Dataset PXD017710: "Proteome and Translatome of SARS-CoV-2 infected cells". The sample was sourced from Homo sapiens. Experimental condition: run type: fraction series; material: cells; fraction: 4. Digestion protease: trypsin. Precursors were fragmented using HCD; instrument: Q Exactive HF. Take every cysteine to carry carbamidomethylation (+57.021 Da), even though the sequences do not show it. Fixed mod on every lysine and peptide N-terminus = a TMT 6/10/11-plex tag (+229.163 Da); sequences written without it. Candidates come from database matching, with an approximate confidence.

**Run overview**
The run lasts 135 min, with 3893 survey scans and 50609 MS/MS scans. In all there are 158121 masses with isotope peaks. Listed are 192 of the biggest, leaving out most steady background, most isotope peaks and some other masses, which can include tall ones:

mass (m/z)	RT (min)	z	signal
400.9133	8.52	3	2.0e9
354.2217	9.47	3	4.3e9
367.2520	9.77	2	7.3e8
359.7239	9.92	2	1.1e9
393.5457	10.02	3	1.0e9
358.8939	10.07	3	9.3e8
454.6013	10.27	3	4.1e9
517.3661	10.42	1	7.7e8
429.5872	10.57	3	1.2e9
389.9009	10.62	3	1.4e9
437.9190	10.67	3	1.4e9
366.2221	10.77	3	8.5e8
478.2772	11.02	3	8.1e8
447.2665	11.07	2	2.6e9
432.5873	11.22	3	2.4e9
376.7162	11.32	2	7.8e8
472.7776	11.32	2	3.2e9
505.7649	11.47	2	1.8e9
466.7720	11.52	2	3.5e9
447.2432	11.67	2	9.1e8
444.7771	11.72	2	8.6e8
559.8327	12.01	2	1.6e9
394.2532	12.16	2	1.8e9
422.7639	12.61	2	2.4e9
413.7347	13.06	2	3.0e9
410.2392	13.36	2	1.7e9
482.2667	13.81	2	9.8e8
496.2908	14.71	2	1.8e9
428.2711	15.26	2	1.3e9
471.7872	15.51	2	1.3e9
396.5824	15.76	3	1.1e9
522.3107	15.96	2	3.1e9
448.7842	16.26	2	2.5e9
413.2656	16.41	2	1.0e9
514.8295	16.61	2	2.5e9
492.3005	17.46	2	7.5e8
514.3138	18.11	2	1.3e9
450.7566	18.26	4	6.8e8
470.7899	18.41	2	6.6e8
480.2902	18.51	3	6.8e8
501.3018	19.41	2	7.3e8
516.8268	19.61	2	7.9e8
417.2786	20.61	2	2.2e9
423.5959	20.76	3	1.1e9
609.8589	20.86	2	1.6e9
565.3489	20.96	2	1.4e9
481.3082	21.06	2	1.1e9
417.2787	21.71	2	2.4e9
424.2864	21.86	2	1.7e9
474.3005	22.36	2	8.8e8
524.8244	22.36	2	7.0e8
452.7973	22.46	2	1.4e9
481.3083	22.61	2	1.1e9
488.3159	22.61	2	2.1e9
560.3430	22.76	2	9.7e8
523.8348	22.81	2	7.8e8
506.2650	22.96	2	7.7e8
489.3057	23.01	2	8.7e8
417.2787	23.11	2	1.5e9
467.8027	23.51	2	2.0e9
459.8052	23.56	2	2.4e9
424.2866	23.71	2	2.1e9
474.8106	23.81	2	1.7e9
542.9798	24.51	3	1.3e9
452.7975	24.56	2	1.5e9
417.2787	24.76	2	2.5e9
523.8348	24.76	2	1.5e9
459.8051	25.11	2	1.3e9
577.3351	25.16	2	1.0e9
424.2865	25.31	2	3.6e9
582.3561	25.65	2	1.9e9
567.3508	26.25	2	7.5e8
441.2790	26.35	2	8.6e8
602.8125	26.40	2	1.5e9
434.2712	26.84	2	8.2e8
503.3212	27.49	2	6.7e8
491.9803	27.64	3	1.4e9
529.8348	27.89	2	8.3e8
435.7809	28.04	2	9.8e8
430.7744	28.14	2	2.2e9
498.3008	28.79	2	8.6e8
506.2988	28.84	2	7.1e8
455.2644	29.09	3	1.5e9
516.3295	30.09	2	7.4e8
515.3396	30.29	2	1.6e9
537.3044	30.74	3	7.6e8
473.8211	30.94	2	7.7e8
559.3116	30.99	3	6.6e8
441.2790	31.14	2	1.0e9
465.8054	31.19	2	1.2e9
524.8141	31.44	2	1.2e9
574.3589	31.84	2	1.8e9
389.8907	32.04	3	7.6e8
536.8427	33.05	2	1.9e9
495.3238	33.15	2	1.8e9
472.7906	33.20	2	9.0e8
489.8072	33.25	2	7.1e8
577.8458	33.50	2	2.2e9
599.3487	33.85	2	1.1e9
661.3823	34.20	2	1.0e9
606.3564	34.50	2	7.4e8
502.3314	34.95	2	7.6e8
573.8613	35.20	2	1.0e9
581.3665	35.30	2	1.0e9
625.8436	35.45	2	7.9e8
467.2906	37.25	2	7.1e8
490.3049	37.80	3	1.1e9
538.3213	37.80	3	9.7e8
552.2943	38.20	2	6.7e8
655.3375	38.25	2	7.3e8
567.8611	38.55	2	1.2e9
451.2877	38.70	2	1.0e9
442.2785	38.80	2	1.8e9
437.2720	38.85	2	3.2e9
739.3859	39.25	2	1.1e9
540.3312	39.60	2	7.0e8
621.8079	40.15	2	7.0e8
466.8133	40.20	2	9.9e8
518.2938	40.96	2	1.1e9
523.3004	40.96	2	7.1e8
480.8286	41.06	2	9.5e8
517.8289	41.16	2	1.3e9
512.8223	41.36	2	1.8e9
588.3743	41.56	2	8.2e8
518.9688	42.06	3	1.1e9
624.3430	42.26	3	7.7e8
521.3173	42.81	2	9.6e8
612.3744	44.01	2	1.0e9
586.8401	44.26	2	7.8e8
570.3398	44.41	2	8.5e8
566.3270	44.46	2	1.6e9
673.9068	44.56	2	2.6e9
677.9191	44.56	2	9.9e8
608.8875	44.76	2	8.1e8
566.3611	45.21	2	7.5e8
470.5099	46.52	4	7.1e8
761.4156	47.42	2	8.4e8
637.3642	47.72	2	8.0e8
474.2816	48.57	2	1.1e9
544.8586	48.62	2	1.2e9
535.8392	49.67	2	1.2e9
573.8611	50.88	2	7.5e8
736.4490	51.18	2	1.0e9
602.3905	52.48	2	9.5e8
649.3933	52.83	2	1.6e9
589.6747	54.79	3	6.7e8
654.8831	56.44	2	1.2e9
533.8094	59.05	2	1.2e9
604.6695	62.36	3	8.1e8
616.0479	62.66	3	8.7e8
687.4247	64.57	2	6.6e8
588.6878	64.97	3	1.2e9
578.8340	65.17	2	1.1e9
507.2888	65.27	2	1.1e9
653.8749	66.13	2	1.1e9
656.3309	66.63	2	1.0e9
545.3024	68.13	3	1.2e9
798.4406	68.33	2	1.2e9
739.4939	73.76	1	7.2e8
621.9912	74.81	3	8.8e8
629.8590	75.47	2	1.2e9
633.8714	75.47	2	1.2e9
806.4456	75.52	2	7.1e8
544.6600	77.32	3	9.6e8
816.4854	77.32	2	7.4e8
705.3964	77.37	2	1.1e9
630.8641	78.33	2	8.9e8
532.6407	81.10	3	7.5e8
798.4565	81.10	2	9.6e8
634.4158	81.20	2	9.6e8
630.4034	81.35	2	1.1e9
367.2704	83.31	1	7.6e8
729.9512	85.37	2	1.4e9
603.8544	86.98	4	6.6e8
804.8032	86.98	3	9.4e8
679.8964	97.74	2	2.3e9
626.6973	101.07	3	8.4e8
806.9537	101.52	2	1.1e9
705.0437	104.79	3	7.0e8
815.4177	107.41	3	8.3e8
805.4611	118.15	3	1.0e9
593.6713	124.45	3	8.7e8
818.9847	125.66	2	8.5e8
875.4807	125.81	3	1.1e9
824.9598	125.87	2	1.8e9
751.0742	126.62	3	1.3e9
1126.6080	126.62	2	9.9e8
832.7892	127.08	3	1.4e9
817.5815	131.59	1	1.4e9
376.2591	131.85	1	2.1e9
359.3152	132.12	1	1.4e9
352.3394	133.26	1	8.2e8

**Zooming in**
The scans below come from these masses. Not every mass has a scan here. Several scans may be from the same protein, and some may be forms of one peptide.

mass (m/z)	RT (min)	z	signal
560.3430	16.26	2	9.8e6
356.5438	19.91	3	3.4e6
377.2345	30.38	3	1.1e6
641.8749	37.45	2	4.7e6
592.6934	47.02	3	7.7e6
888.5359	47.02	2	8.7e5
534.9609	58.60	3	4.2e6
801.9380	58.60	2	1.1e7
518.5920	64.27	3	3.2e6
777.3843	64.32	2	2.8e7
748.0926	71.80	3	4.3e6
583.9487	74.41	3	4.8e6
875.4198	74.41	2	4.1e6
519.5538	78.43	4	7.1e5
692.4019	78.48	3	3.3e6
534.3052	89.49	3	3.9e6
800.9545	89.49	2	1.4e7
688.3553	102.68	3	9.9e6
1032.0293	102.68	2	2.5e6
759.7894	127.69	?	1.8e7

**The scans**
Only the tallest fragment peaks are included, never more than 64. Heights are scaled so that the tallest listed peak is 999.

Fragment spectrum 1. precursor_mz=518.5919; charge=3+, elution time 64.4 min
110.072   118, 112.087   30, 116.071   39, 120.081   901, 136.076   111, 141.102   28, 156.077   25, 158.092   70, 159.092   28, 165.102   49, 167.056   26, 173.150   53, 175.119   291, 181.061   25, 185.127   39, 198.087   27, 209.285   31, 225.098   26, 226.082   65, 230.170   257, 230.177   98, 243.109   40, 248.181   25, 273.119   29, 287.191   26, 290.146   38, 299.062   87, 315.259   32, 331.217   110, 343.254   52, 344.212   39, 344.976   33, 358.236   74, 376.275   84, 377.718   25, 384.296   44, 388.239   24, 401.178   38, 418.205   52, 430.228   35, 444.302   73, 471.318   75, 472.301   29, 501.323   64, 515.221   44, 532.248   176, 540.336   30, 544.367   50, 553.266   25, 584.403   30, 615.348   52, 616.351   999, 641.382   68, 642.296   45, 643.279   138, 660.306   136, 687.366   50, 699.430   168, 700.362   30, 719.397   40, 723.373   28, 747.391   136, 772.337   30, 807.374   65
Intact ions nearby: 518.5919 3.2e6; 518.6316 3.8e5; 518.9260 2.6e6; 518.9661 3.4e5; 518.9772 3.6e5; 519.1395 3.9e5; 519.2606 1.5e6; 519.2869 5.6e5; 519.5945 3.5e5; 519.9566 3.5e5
Interpreted peaks: 175.119 y1 +R | 290.146 y2 +D | 418.205 y3 +Q | 532.248 y4 +N | 660.306 y5 +Q | 807.374 y6 +F | 331.217 b1 +T | 444.302 b2 +I | 501.323 b3 +G | 616.351 b4 +D | 747.391 b5 +M | 158.092 y1-NH3 | 273.119 y2-NH3 | 401.178 y3-NH3 | 515.221 y4-NH3 | 642.296 y5-H2O | 643.279 y5-NH3 | 719.397 a5 | 243.109 int(QN) | 112.087 imm. R-NH3 | 120.081 imm. F | 230.170 tag ion
Proposed sequence: TIGDMFQNQDR, near certain

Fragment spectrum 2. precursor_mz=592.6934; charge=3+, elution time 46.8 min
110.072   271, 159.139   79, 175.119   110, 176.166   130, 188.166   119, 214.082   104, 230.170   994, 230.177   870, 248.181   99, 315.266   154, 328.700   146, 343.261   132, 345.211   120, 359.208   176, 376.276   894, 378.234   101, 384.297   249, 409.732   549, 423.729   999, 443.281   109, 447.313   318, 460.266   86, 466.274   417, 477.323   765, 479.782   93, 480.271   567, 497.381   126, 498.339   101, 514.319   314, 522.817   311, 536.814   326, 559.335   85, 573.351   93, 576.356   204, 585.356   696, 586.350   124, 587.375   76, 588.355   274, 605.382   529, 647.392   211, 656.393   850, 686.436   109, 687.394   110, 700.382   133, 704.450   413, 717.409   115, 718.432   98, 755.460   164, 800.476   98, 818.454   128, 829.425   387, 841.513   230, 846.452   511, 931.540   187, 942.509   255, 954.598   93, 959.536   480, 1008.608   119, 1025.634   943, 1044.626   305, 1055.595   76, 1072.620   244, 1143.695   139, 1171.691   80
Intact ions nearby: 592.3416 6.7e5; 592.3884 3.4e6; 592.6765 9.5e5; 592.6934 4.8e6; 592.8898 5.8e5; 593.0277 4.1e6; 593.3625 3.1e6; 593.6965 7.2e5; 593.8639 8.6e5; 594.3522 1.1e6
Interpreted peaks: 376.276 y1 +K | 477.323 y2 +T | 605.382 y3 +Q | 704.450 y4 +V | 717.409 b4 | 359.208 b4²⁺ | 846.452 b5 +E | 423.729 b5²⁺ | 959.536 b6 +L | 480.271 b6²⁺ | 1072.620 b7 +I | 536.814 b7²⁺ | 1171.691 b8 +V | 586.350 b8²⁺ | 587.375 y3-H2O | 686.436 y4-H2O | 700.382 b4-NH3 | 829.425 b5-NH3 | 942.509 b6-NH3 | 1055.595 b7-NH3 | 818.454 a5 | 931.540 a6 | 1044.626 a7 | 1143.695 a8 | 230.170 tag ion
Proposed sequence: TRTEELIVQTK, near certain

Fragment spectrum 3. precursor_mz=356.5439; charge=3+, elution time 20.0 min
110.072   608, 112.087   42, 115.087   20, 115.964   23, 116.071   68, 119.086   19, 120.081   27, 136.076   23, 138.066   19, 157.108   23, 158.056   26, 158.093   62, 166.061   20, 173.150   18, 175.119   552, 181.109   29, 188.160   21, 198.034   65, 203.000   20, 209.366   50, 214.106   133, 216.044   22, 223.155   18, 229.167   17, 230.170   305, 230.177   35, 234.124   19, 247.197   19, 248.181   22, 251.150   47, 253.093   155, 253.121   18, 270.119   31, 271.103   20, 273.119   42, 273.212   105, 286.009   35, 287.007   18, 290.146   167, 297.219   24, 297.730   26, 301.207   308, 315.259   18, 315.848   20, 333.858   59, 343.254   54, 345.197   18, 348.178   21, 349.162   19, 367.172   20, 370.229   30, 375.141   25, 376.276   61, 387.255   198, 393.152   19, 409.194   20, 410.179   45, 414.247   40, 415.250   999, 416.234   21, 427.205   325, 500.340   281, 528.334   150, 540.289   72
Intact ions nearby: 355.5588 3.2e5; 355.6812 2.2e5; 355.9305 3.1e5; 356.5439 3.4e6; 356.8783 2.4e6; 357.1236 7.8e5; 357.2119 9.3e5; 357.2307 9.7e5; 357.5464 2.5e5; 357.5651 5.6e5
Interpreted peaks: 175.119 y1 +R | 290.146 y2 +D | 427.205 y3 +H | 214.106 y3²⁺ | 540.289 y4 +L | 301.207 b1 +A | 415.250 b2 +N | 528.334 b3 +L | 157.108 y1-H2O | 158.093 y1-NH3 | 273.119 y2-NH3 | 409.194 y3-H2O | 410.179 y3-NH3 | 273.212 a1 | 387.255 a2 | 500.340 a3 | 223.155 int(LH-CO) | 251.150 int(LH) | 253.093 int(HD) | 110.072 imm. H | 112.087 imm. R-NH3 | 230.170 tag ion
Proposed sequence: ANLLHDR, near certain

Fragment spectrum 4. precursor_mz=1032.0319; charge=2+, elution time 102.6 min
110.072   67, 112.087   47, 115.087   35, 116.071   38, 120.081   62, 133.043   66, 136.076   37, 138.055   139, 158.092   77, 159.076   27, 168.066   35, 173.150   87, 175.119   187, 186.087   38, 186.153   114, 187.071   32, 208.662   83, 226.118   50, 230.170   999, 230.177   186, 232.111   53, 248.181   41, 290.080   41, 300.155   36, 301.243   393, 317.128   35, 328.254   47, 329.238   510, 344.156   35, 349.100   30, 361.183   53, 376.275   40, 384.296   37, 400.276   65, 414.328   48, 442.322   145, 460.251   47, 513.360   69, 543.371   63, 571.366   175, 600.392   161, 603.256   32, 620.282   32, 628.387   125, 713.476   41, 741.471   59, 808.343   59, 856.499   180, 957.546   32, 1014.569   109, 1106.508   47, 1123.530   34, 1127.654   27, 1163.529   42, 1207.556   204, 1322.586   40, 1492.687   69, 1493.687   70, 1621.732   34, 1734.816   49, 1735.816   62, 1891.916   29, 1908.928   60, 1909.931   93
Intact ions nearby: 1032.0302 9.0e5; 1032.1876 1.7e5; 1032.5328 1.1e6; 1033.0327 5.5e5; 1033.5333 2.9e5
Interpreted peaks: 175.119 y1 +R | 361.183 y3 +GE | 460.251 y4 +V | 620.282 y5 +C | 808.343 y7 +GM | 1106.508 y10 +GLQ | 1207.556 y11 +T | 1322.586 y12 +D | 1492.687 y14 +GL | 1621.732 y15 +E | 1734.816 y16 +I | 329.238 b1 +V | 442.322 b2 +I | 571.366 b3 +E | 628.387 b4 +G | 741.471 b5 +L | 856.499 b6 +D | 957.546 b7 +T | 1014.569 b8 +G | 1127.654 b9 +L | 158.092 y1-NH3 | 344.156 y3-NH3 | 603.256 y5-NH3 | 301.243 a1 | 414.328 a2 | 543.371 a3 | 600.392 a4 | 713.476 a5 | 159.076 int(TG) | 186.087 int(QG) | 187.071 int(EG) | 300.155 int(IEG) | 317.128 int(QGM) | 349.100 int(GMC) | 112.087 imm. R-NH3 | 133.043 imm. C(cam) | 230.170 tag ion | 1493.687 y14 13C | 1735.816 y16 13C
Proposed sequence: VIEGLDTGLQGMCVGER, near certain

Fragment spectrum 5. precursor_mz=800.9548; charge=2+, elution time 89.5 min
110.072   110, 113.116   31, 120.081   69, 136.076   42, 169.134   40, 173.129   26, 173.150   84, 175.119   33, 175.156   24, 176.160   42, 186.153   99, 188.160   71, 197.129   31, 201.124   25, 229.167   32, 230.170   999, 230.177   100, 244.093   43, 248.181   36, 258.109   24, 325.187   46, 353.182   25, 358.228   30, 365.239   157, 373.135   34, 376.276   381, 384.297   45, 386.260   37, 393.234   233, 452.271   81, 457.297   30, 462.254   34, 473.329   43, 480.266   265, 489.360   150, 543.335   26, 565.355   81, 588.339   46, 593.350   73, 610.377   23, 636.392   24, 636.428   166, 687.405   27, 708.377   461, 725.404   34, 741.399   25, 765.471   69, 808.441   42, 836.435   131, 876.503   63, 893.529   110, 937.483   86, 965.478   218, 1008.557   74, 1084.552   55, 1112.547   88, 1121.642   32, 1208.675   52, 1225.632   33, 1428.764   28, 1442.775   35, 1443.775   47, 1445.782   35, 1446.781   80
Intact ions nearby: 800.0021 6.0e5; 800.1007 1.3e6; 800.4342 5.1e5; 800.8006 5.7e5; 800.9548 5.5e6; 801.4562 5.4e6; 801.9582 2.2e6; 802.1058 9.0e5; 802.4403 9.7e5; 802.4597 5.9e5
Interpreted peaks: 376.276 y1 +K | 489.360 y2 +L | 636.428 y3 +F | 765.471 y4 +E | 893.529 y5 +Q | 1008.557 y6 +D | 1121.642 y7 +I | 1208.675 y8 +S | 393.234 b1 +Y | 480.266 b2 +S | 593.350 b3 +I | 708.377 b4 +D | 836.435 b5 +Q | 965.478 b6 +E | 1112.547 b7 +F | 1225.632 b8 +L | 876.503 y5-NH3 | 462.254 b2-H2O | 365.239 a1 | 452.271 a2 | 565.355 a3 | 808.441 a5 | 937.483 a6 | 1084.552 a7 | 173.129 int(SI-CO) | 201.124 int(SI) | 244.093 int(DQ) | 258.109 int(QE) | 373.135 int(DQE) | 120.081 imm. F | 136.076 imm. Y | 230.170 tag ion
Proposed sequence: YSIDQEFLK, near certain

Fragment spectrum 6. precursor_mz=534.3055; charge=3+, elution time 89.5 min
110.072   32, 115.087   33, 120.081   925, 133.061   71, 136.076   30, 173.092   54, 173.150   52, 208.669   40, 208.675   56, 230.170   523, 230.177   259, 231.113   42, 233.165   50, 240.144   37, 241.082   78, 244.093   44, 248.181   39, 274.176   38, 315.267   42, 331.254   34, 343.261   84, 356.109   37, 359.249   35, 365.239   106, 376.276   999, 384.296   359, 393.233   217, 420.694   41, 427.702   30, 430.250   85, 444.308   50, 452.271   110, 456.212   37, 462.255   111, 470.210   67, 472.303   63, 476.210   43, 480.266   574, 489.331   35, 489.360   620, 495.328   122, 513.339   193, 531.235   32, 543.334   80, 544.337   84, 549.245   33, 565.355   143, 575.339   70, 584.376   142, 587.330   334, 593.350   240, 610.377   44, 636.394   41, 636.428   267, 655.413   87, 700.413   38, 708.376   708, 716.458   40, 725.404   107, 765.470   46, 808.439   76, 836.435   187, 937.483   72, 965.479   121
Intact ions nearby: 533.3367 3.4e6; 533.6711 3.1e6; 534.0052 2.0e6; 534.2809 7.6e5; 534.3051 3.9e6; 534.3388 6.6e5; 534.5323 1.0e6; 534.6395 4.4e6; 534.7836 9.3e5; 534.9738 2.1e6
The same neutral mass as scan 5, in a different charge state and at about the same time. Recurring here: that scan's b3, b4, b5, b6, y1, y2, y3 and y4.
Interpreted peaks: 376.276 y1 +K | 489.360 y2 +L | 636.428 y3 +F | 765.470 y4 +E | 393.233 b1 +Y | 480.266 b2 +S | 593.350 b3 +I | 708.376 b4 +D | 836.435 b5 +Q | 965.479 b6 +E | 359.249 y1-NH3 | 462.255 b2-H2O | 575.339 b3-H2O | 365.239 a1 | 452.271 a2 | 565.355 a3 | 808.439 a5 | 937.483 a6 | 244.093 int(DQ) | 120.081 imm. F | 136.076 imm. Y | 230.170 tag ion
Proposed sequence: YSIDQEFLK, near certain

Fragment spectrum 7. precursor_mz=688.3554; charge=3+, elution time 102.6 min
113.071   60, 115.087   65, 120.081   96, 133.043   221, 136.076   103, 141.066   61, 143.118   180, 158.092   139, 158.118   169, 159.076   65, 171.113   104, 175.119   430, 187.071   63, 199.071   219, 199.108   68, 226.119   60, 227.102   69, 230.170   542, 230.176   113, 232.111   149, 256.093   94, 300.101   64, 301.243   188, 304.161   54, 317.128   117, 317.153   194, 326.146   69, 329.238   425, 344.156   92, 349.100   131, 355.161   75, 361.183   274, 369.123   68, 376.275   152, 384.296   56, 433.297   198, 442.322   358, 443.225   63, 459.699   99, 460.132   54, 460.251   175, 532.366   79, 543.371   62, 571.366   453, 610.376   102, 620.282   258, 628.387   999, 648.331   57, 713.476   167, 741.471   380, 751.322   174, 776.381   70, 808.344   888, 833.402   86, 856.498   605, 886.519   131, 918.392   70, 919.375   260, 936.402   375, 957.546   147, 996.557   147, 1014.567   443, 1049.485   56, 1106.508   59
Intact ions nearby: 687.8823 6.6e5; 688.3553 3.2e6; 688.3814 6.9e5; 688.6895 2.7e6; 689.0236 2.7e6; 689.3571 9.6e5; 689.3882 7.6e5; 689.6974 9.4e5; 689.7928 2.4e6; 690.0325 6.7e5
Same neutral mass as scan 4, in a different charge state and at about the same time. The peaks in common include that scan's b7, b8, y1, y3, y4, y5, y7 and y10.
Interpreted peaks: 175.119 y1 +R | 304.161 y2 +E | 361.183 y3 +G | 460.251 y4 +V | 620.282 y5 +C | 751.322 y6 +M | 808.344 y7 +G | 936.402 y8 +Q | 1049.485 y9 +L | 1106.508 y10 +G | 329.238 b1 +V | 442.322 b2 +I | 571.366 b3 +E | 628.387 b4 +G | 741.471 b5 +L | 856.498 b6 +D | 957.546 b7 +T | 1014.567 b8 +G | 158.092 y1-NH3 | 344.156 y3-NH3 | 443.225 y4-NH3 | 918.392 y8-H2O | 919.375 y8-NH3 | 459.699 y8-H2O²⁺ | 610.376 b4-H2O | 996.557 b8-H2O | 301.243 a1 | 543.371 a3 | 713.476 a5 | 141.066 int(TG-H2O) | 143.118 int(GL-CO) | 159.076 int(TG) | 171.113 int(GL) | 187.071 int(EG) | 317.128 int(QGM) | 349.100 int(GMC) | 133.043 imm. C(cam) | 230.170 tag ion
Proposed sequence: VIEGLDTGLQGMCVGER, near certain

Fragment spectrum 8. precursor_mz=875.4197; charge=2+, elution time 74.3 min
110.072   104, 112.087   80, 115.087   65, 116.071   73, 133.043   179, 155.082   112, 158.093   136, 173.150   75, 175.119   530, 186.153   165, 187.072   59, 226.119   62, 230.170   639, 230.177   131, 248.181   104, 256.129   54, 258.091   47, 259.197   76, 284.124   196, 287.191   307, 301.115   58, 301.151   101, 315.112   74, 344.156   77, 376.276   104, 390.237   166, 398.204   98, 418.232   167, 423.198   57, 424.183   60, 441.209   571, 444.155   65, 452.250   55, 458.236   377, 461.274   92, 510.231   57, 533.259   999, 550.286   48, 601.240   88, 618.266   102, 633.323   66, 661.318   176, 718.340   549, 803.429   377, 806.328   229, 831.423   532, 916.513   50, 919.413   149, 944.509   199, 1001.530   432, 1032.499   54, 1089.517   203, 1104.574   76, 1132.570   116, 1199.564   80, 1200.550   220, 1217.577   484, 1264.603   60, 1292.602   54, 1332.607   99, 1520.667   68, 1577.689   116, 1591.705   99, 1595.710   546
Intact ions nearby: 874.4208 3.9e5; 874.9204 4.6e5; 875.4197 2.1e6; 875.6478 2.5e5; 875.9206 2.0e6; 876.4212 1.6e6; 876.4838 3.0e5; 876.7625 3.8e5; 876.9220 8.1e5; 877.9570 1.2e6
Interpreted peaks: 175.119 y1 +R | 458.236 y4 +PGE | 618.266 y5 +C | 806.328 y7 +GM | 919.413 y8 +L | 1032.499 y9 +L | 1089.517 y10 +G | 1217.577 y11 +Q | 1332.607 y12 +D | 287.191 b1 +G | 418.232 b2 +M | 533.259 b3 +D | 661.318 b4 +Q | 718.340 b5 +G | 831.423 b6 +L | 944.509 b7 +L | 1001.530 b8 +G | 1132.570 b9 +M | 1292.602 b10 +C | 158.093 y1-NH3 | 344.156 y3-NH3 | 441.209 y4-NH3 | 601.240 y5-NH3 | 1199.564 y11-H2O | 1200.550 y11-NH3 | 259.197 a1 | 390.237 a2 | 633.323 a4 | 803.429 a6 | 916.513 a7 | 1104.574 a9 | 1264.603 a10 | 155.082 int(PG) | 187.072 int(GE) | 258.091 int(CP) | 284.124 int(PGE) | 301.115 int(DQG) | 315.112 int(CPG) | 444.155 int(CPGE) | 112.087 imm. R-NH3 | 133.043 imm. C(cam) | 230.170 tag ion
Proposed sequence: GMDQGLLGMCPGER, near certain

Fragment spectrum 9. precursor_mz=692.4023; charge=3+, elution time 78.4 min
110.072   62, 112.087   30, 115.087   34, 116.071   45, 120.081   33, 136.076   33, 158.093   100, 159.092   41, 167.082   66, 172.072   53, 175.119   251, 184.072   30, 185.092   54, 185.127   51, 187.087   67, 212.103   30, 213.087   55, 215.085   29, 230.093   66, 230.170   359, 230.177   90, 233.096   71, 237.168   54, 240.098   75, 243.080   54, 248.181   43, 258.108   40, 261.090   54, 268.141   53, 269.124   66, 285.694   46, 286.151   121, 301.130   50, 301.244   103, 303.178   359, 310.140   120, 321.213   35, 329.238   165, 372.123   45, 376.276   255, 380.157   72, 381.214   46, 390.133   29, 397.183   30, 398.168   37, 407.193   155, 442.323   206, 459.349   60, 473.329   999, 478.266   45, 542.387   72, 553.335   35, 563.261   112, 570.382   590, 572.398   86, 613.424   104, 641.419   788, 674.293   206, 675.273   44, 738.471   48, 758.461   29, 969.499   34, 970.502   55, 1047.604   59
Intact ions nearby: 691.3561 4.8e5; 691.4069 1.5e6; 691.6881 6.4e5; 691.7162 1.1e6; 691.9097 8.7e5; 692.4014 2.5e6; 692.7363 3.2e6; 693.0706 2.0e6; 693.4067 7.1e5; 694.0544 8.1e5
Interpreted peaks: 376.276 y1 +K | 473.329 y2 +P | 237.168 y2²⁺ | 572.398 y3 +V | 758.461 y5 +GE | 329.238 b1 +V | 442.323 b2 +L | 570.382 b3 +Q | 641.419 b4 +A | 738.471 b5 +P | 1047.604 b8 +PPD | 301.244 a1 | 542.387 a3 | 613.424 a4 | 172.072 int(GN) | 185.092 int(PD-CO) | 213.087 int(PD) | 310.140 int(PPD) | 407.193 int(PPPD) | 230.170 tag ion
Proposed sequence: VLQAPPPDVGNGEVPK, near certain

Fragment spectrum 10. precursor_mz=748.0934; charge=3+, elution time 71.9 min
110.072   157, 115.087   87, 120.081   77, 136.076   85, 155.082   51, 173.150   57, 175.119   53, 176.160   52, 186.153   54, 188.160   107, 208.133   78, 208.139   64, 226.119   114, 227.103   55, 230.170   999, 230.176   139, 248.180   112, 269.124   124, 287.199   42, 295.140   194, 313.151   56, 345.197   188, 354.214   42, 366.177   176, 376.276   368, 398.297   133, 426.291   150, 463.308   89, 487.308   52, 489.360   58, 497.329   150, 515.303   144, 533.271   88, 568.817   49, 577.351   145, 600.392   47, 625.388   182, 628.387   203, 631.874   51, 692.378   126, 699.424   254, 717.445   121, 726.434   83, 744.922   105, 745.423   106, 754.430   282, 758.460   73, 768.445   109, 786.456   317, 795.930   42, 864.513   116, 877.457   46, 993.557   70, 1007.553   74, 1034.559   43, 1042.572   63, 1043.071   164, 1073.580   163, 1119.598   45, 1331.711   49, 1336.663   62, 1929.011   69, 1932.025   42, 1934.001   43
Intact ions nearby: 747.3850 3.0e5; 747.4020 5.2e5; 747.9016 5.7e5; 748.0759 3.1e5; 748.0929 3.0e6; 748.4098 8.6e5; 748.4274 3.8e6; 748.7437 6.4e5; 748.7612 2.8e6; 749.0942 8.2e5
Interpreted peaks: 376.276 y1 +K | 489.360 y2 +I | 717.445 y5 +GGN | 864.513 y6 +F | 993.557 y7 +E | 631.874 y9²⁺ +RI | 744.922 y11²⁺ +PE | 426.291 b2 +PV | 497.329 b3 +A | 625.388 b4 +Q | 754.430 b5 +E | 568.817 b8²⁺ +PER | 877.457 b14²⁺ | 1119.598 b8-NH3 | 398.297 a2 | 726.434 a5 | 120.081 imm. F | 230.170 tag ion | 745.423 y11²⁺ 13C
Proposed sequence: PVAQEPERIEFGGNIK, near certain

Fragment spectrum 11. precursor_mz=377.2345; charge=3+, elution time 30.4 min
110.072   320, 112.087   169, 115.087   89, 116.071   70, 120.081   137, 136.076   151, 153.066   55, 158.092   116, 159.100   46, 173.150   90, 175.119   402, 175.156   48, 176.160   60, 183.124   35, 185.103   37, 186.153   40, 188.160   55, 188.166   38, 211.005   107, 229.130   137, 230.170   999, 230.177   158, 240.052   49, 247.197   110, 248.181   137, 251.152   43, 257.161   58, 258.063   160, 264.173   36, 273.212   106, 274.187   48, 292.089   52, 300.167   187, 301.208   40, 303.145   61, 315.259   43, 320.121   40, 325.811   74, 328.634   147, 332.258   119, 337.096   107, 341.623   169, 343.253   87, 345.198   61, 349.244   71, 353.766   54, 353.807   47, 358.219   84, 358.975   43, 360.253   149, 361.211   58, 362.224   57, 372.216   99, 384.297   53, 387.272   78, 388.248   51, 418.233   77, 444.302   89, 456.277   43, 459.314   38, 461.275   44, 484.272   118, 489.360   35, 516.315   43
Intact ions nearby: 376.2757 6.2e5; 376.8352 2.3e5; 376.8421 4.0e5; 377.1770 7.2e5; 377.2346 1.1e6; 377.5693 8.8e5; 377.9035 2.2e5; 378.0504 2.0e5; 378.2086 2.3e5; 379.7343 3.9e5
Interpreted peaks: 175.119 y1 +R | 274.187 y2 +V | 387.272 y3 +L | 516.315 y4 +E | 345.198 b1 +D | 251.152 b2²⁺ +R | 372.216 b4²⁺ +LE | 158.092 y1-NH3 | 257.161 y2-NH3 | 484.272 b2-NH3 | 112.087 imm. R-NH3 | 230.170 tag ion
Proposed sequence: DRLELVR, near certain

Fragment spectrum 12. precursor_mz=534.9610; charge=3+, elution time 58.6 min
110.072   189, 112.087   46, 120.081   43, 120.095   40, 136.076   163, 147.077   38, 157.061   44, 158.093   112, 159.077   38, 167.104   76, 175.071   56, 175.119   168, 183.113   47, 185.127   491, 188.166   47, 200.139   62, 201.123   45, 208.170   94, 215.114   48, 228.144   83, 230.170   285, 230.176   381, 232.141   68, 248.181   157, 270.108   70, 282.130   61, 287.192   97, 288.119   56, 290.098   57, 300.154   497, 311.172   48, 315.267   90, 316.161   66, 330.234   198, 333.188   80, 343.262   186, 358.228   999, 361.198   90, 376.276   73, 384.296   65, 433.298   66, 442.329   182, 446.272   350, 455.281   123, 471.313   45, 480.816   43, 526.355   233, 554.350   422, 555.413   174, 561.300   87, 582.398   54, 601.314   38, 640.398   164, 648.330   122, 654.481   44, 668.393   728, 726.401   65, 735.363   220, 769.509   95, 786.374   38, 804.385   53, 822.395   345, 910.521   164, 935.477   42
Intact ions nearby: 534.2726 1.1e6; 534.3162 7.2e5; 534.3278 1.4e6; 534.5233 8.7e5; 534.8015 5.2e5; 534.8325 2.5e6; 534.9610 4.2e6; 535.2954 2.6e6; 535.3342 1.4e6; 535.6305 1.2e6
Interpreted peaks: 175.119 y1 +R | 232.141 y2 +G | 333.188 y3 +T | 446.272 y4 +L | 561.300 y5 +D | 648.330 y6 +S | 735.363 y7 +S | 822.395 y8 +S | 935.477 y9 +I | 287.192 b1 +G | 358.228 b2 +A | 455.281 b3 +P | 554.350 b4 +V | 668.393 b5 +N | 158.093 y1-NH3 | 215.114 y2-NH3 | 316.161 y3-NH3 | 804.385 y8-H2O | 330.234 a2 | 526.355 a4 | 640.398 a5 | 147.077 int(SS-CO) | 157.061 int(SS-H2O) | 159.077 int(TG) | 175.071 int(SS) | 183.113 int(IS-H2O) | 201.123 int(IS) | 290.098 int(SSD) | 311.172 int(PVN) | 112.087 imm. R-NH3 | 230.170 tag ion
Proposed sequence: GAPVNISSSDLTGR, near certain

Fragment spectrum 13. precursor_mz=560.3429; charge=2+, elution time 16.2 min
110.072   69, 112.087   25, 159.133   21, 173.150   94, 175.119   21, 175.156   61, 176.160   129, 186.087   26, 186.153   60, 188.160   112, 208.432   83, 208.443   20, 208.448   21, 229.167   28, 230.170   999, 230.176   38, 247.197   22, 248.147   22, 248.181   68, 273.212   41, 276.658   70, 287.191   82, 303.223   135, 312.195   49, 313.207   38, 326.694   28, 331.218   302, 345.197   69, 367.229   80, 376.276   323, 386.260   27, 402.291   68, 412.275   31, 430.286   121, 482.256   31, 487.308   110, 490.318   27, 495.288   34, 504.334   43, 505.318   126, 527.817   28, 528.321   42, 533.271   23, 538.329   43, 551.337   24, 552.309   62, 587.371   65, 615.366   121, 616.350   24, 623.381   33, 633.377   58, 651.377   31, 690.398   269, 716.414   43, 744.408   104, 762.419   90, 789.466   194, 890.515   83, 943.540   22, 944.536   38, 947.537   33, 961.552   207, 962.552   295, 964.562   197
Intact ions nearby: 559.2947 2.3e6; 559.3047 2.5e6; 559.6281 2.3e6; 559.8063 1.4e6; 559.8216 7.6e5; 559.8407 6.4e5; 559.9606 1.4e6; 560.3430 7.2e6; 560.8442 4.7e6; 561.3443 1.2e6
Interpreted peaks: 376.276 y1 +K | 504.334 y3 +GA | 633.377 y4 +E | 690.398 y5 +G | 430.286 b2 +SL | 487.308 b3 +G | 616.350 b4 +E | 744.408 b6 +GA | 615.366 y4-H2O | 412.275 b2-H2O | 402.291 a2 | 716.414 a6 | 551.337 prec-H2O²⁺ | 230.170 tag ion
Proposed sequence: SLGEGAK, very likely

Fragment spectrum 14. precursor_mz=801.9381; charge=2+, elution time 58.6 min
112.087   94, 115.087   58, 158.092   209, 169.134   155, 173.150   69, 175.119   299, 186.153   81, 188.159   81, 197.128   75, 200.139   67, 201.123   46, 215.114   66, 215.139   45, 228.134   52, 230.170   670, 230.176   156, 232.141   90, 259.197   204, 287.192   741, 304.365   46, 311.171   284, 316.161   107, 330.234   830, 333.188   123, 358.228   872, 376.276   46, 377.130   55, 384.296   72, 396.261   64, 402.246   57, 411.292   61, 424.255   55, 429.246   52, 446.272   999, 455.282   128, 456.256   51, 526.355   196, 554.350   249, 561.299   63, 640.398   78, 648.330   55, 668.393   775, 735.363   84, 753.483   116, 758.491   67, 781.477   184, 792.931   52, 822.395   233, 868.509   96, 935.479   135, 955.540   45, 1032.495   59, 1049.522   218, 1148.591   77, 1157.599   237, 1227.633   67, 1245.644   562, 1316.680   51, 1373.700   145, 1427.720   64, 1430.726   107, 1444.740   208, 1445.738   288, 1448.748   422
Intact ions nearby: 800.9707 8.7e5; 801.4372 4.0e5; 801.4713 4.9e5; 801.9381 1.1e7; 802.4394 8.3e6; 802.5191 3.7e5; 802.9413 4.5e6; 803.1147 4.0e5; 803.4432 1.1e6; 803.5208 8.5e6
Same neutral mass as scan 12, at another charge and at about the same time. The peaks in common include scan 12's y2, y3, y4, y5, y6, y7, y8 and y9.
Interpreted peaks: 175.119 y1 +R | 232.141 y2 +G | 333.188 y3 +T | 446.272 y4 +L | 561.299 y5 +D | 648.330 y6 +S | 735.363 y7 +S | 822.395 y8 +S | 935.479 y9 +I | 1049.522 y10 +N | 1148.591 y11 +V | 1245.644 y12 +P | 1316.680 y13 +A | 287.192 b1 +G | 358.228 b2 +A | 455.282 b3 +P | 554.350 b4 +V | 668.393 b5 +N | 781.477 b6 +I | 868.509 b7 +S | 955.540 b8 +S | 1157.599 b10 +SD | 158.092 y1-NH3 | 215.114 y2-NH3 | 316.161 y3-NH3 | 429.246 y4-NH3 | 1032.495 y10-NH3 | 1227.633 y12-H2O | 259.197 a1 | 330.234 a2 | 526.355 a4 | 640.398 a5 | 753.483 a6 | 792.931 prec-H2O²⁺ | 169.134 int(PV-CO) | 197.128 int(PV) | 200.139 int(NI-CO) | 201.123 int(IS) | 215.139 int(LT) | 228.134 int(NI) | 311.171 int(PVN) | 377.130 int(SSSD) | 424.255 int(PVNI) | 112.087 imm. R-NH3 | 230.170 tag ion
Proposed sequence: GAPVNISSSDLTGR, near certain

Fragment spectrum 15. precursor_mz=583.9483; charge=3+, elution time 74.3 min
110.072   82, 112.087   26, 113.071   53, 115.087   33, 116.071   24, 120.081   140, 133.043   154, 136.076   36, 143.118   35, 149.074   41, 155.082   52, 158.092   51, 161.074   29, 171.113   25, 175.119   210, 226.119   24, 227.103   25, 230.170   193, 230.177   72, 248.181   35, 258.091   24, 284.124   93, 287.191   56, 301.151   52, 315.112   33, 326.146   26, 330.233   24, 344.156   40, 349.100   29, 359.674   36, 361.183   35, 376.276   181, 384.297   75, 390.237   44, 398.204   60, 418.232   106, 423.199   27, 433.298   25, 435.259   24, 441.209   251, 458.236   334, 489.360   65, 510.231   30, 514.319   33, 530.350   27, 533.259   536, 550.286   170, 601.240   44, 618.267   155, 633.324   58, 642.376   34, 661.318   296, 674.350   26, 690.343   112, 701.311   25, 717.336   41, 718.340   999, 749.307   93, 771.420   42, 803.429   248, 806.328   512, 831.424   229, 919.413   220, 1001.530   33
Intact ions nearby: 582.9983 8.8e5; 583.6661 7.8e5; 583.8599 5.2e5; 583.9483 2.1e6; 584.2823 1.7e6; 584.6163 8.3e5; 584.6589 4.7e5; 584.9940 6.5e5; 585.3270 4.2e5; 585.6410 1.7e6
The same neutral mass as scan 8, at another charge and at about the same time. Recurring here: that scan's b5, b6, b8, y1, y4, y5, y7 and y8.
Interpreted peaks: 175.119 y1 +R | 361.183 y3 +GE | 458.236 y4 +P | 618.267 y5 +C | 749.307 y6 +M | 806.328 y7 +G | 919.413 y8 +L | 287.191 b1 +G | 418.232 b2 +M | 533.259 b3 +D | 661.318 b4 +Q | 718.340 b5 +G | 831.424 b6 +L | 1001.530 b8 +LG | 158.092 y1-NH3 | 344.156 y3-NH3 | 441.209 y4-NH3 | 601.240 y5-NH3 | 701.311 b5-NH3 | 390.237 a2 | 633.324 a4 | 690.343 a5 | 803.429 a6 | 143.118 int(GL-CO) | 155.082 int(PG) | 171.113 int(GL) | 258.091 int(CP) | 284.124 int(PGE) | 315.112 int(CPG) | 349.100 int(GMC) | 112.087 imm. R-NH3 | 133.043 imm. C(cam) | 230.170 tag ion
Proposed sequence: GMDQGLLGMCPGER, near certain

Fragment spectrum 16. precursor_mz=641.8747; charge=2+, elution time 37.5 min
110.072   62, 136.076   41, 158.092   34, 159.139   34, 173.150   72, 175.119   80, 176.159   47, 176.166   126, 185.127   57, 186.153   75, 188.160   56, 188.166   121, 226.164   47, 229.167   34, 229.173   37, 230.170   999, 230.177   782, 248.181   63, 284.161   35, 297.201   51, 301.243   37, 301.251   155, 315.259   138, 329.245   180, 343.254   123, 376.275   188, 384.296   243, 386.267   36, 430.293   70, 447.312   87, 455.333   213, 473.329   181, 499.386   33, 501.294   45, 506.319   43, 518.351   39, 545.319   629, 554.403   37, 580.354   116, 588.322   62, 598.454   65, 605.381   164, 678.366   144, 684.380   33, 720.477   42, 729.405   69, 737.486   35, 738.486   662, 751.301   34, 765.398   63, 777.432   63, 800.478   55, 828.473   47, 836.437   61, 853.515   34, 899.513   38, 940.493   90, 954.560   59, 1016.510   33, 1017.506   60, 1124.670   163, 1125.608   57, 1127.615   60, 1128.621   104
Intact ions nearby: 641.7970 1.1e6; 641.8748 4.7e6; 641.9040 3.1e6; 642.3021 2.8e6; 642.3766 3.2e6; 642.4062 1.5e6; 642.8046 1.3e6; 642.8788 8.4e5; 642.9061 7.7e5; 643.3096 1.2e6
Interpreted peaks: 376.275 y1 +K | 447.312 y2 +A | 518.351 y3 +A | 605.381 y4 +S | 777.432 y6 +GD | 940.493 y7 +Y | 343.254 b1 +L | 506.319 b2 +Y | 678.366 b4 +GD | 765.398 b5 +S | 836.437 b6 +A | 315.259 a1 | 136.076 imm. Y | 230.170 tag ion
Proposed sequence: LYGDSAAK, near certain

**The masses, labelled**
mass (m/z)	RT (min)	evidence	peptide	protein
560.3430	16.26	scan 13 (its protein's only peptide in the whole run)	SLGEGAK	CROCC (rests on one peptide)
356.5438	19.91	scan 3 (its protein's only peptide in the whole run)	ANLLHDR	EFR3A (rests on one peptide)
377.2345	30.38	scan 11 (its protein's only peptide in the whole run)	DRLELVR	TBC1D2 (rests on one peptide)
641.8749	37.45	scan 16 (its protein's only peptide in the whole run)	LYGDSAAK	GEMIN8 (rests on one peptide)
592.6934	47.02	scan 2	TRTEELIVQTK	NLN
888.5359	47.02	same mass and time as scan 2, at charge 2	TRTEELIVQTK	NLN
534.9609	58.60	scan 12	GAPVNISSSDLTGR	CSNK1D
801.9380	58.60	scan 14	GAPVNISSSDLTGR	CSNK1D
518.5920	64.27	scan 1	TIGDMFQNQDR	FKBP10
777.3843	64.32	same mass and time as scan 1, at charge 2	TIGDMFQNQDR	FKBP10
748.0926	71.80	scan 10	PVAQEPERIEFGGNIK	RSF1
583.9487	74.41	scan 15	GMDQGLLGMCPGER	FKBP10
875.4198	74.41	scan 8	GMDQGLLGMCPGER	FKBP10
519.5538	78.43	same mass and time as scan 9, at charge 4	VLQAPPPDVGNGEVPK	RSF1
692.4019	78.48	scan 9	VLQAPPPDVGNGEVPK	RSF1
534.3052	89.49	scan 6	YSIDQEFLK	NLN
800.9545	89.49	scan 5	YSIDQEFLK	NLN
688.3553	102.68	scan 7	VIEGLDTGLQGMCVGER	FKBP10
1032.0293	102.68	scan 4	VIEGLDTGLQGMCVGER	FKBP10
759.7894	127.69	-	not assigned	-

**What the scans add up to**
- Scans 1, 4, 7, 8 and 15: 3 peptides of Peptidyl-prolyl cis-trans isomerase FKBP10 (FKBP10, Q96AY3). These scans cover residues 213-226, 435-451 and 546-556 of its 582 residues.
- Scans 2, 5 and 6: 2 peptides of Neurolysin, mitochondrial (NLN, Q9BYT8). These scans cover residues 59-69 and 373-381 of its 704 residues.
- Scans 9 and 10: 2 peptides of Remodeling and spacing factor 1 (RSF1, Q96T23). These scans cover residues 50-65 and 343-358 of its 1441 residues.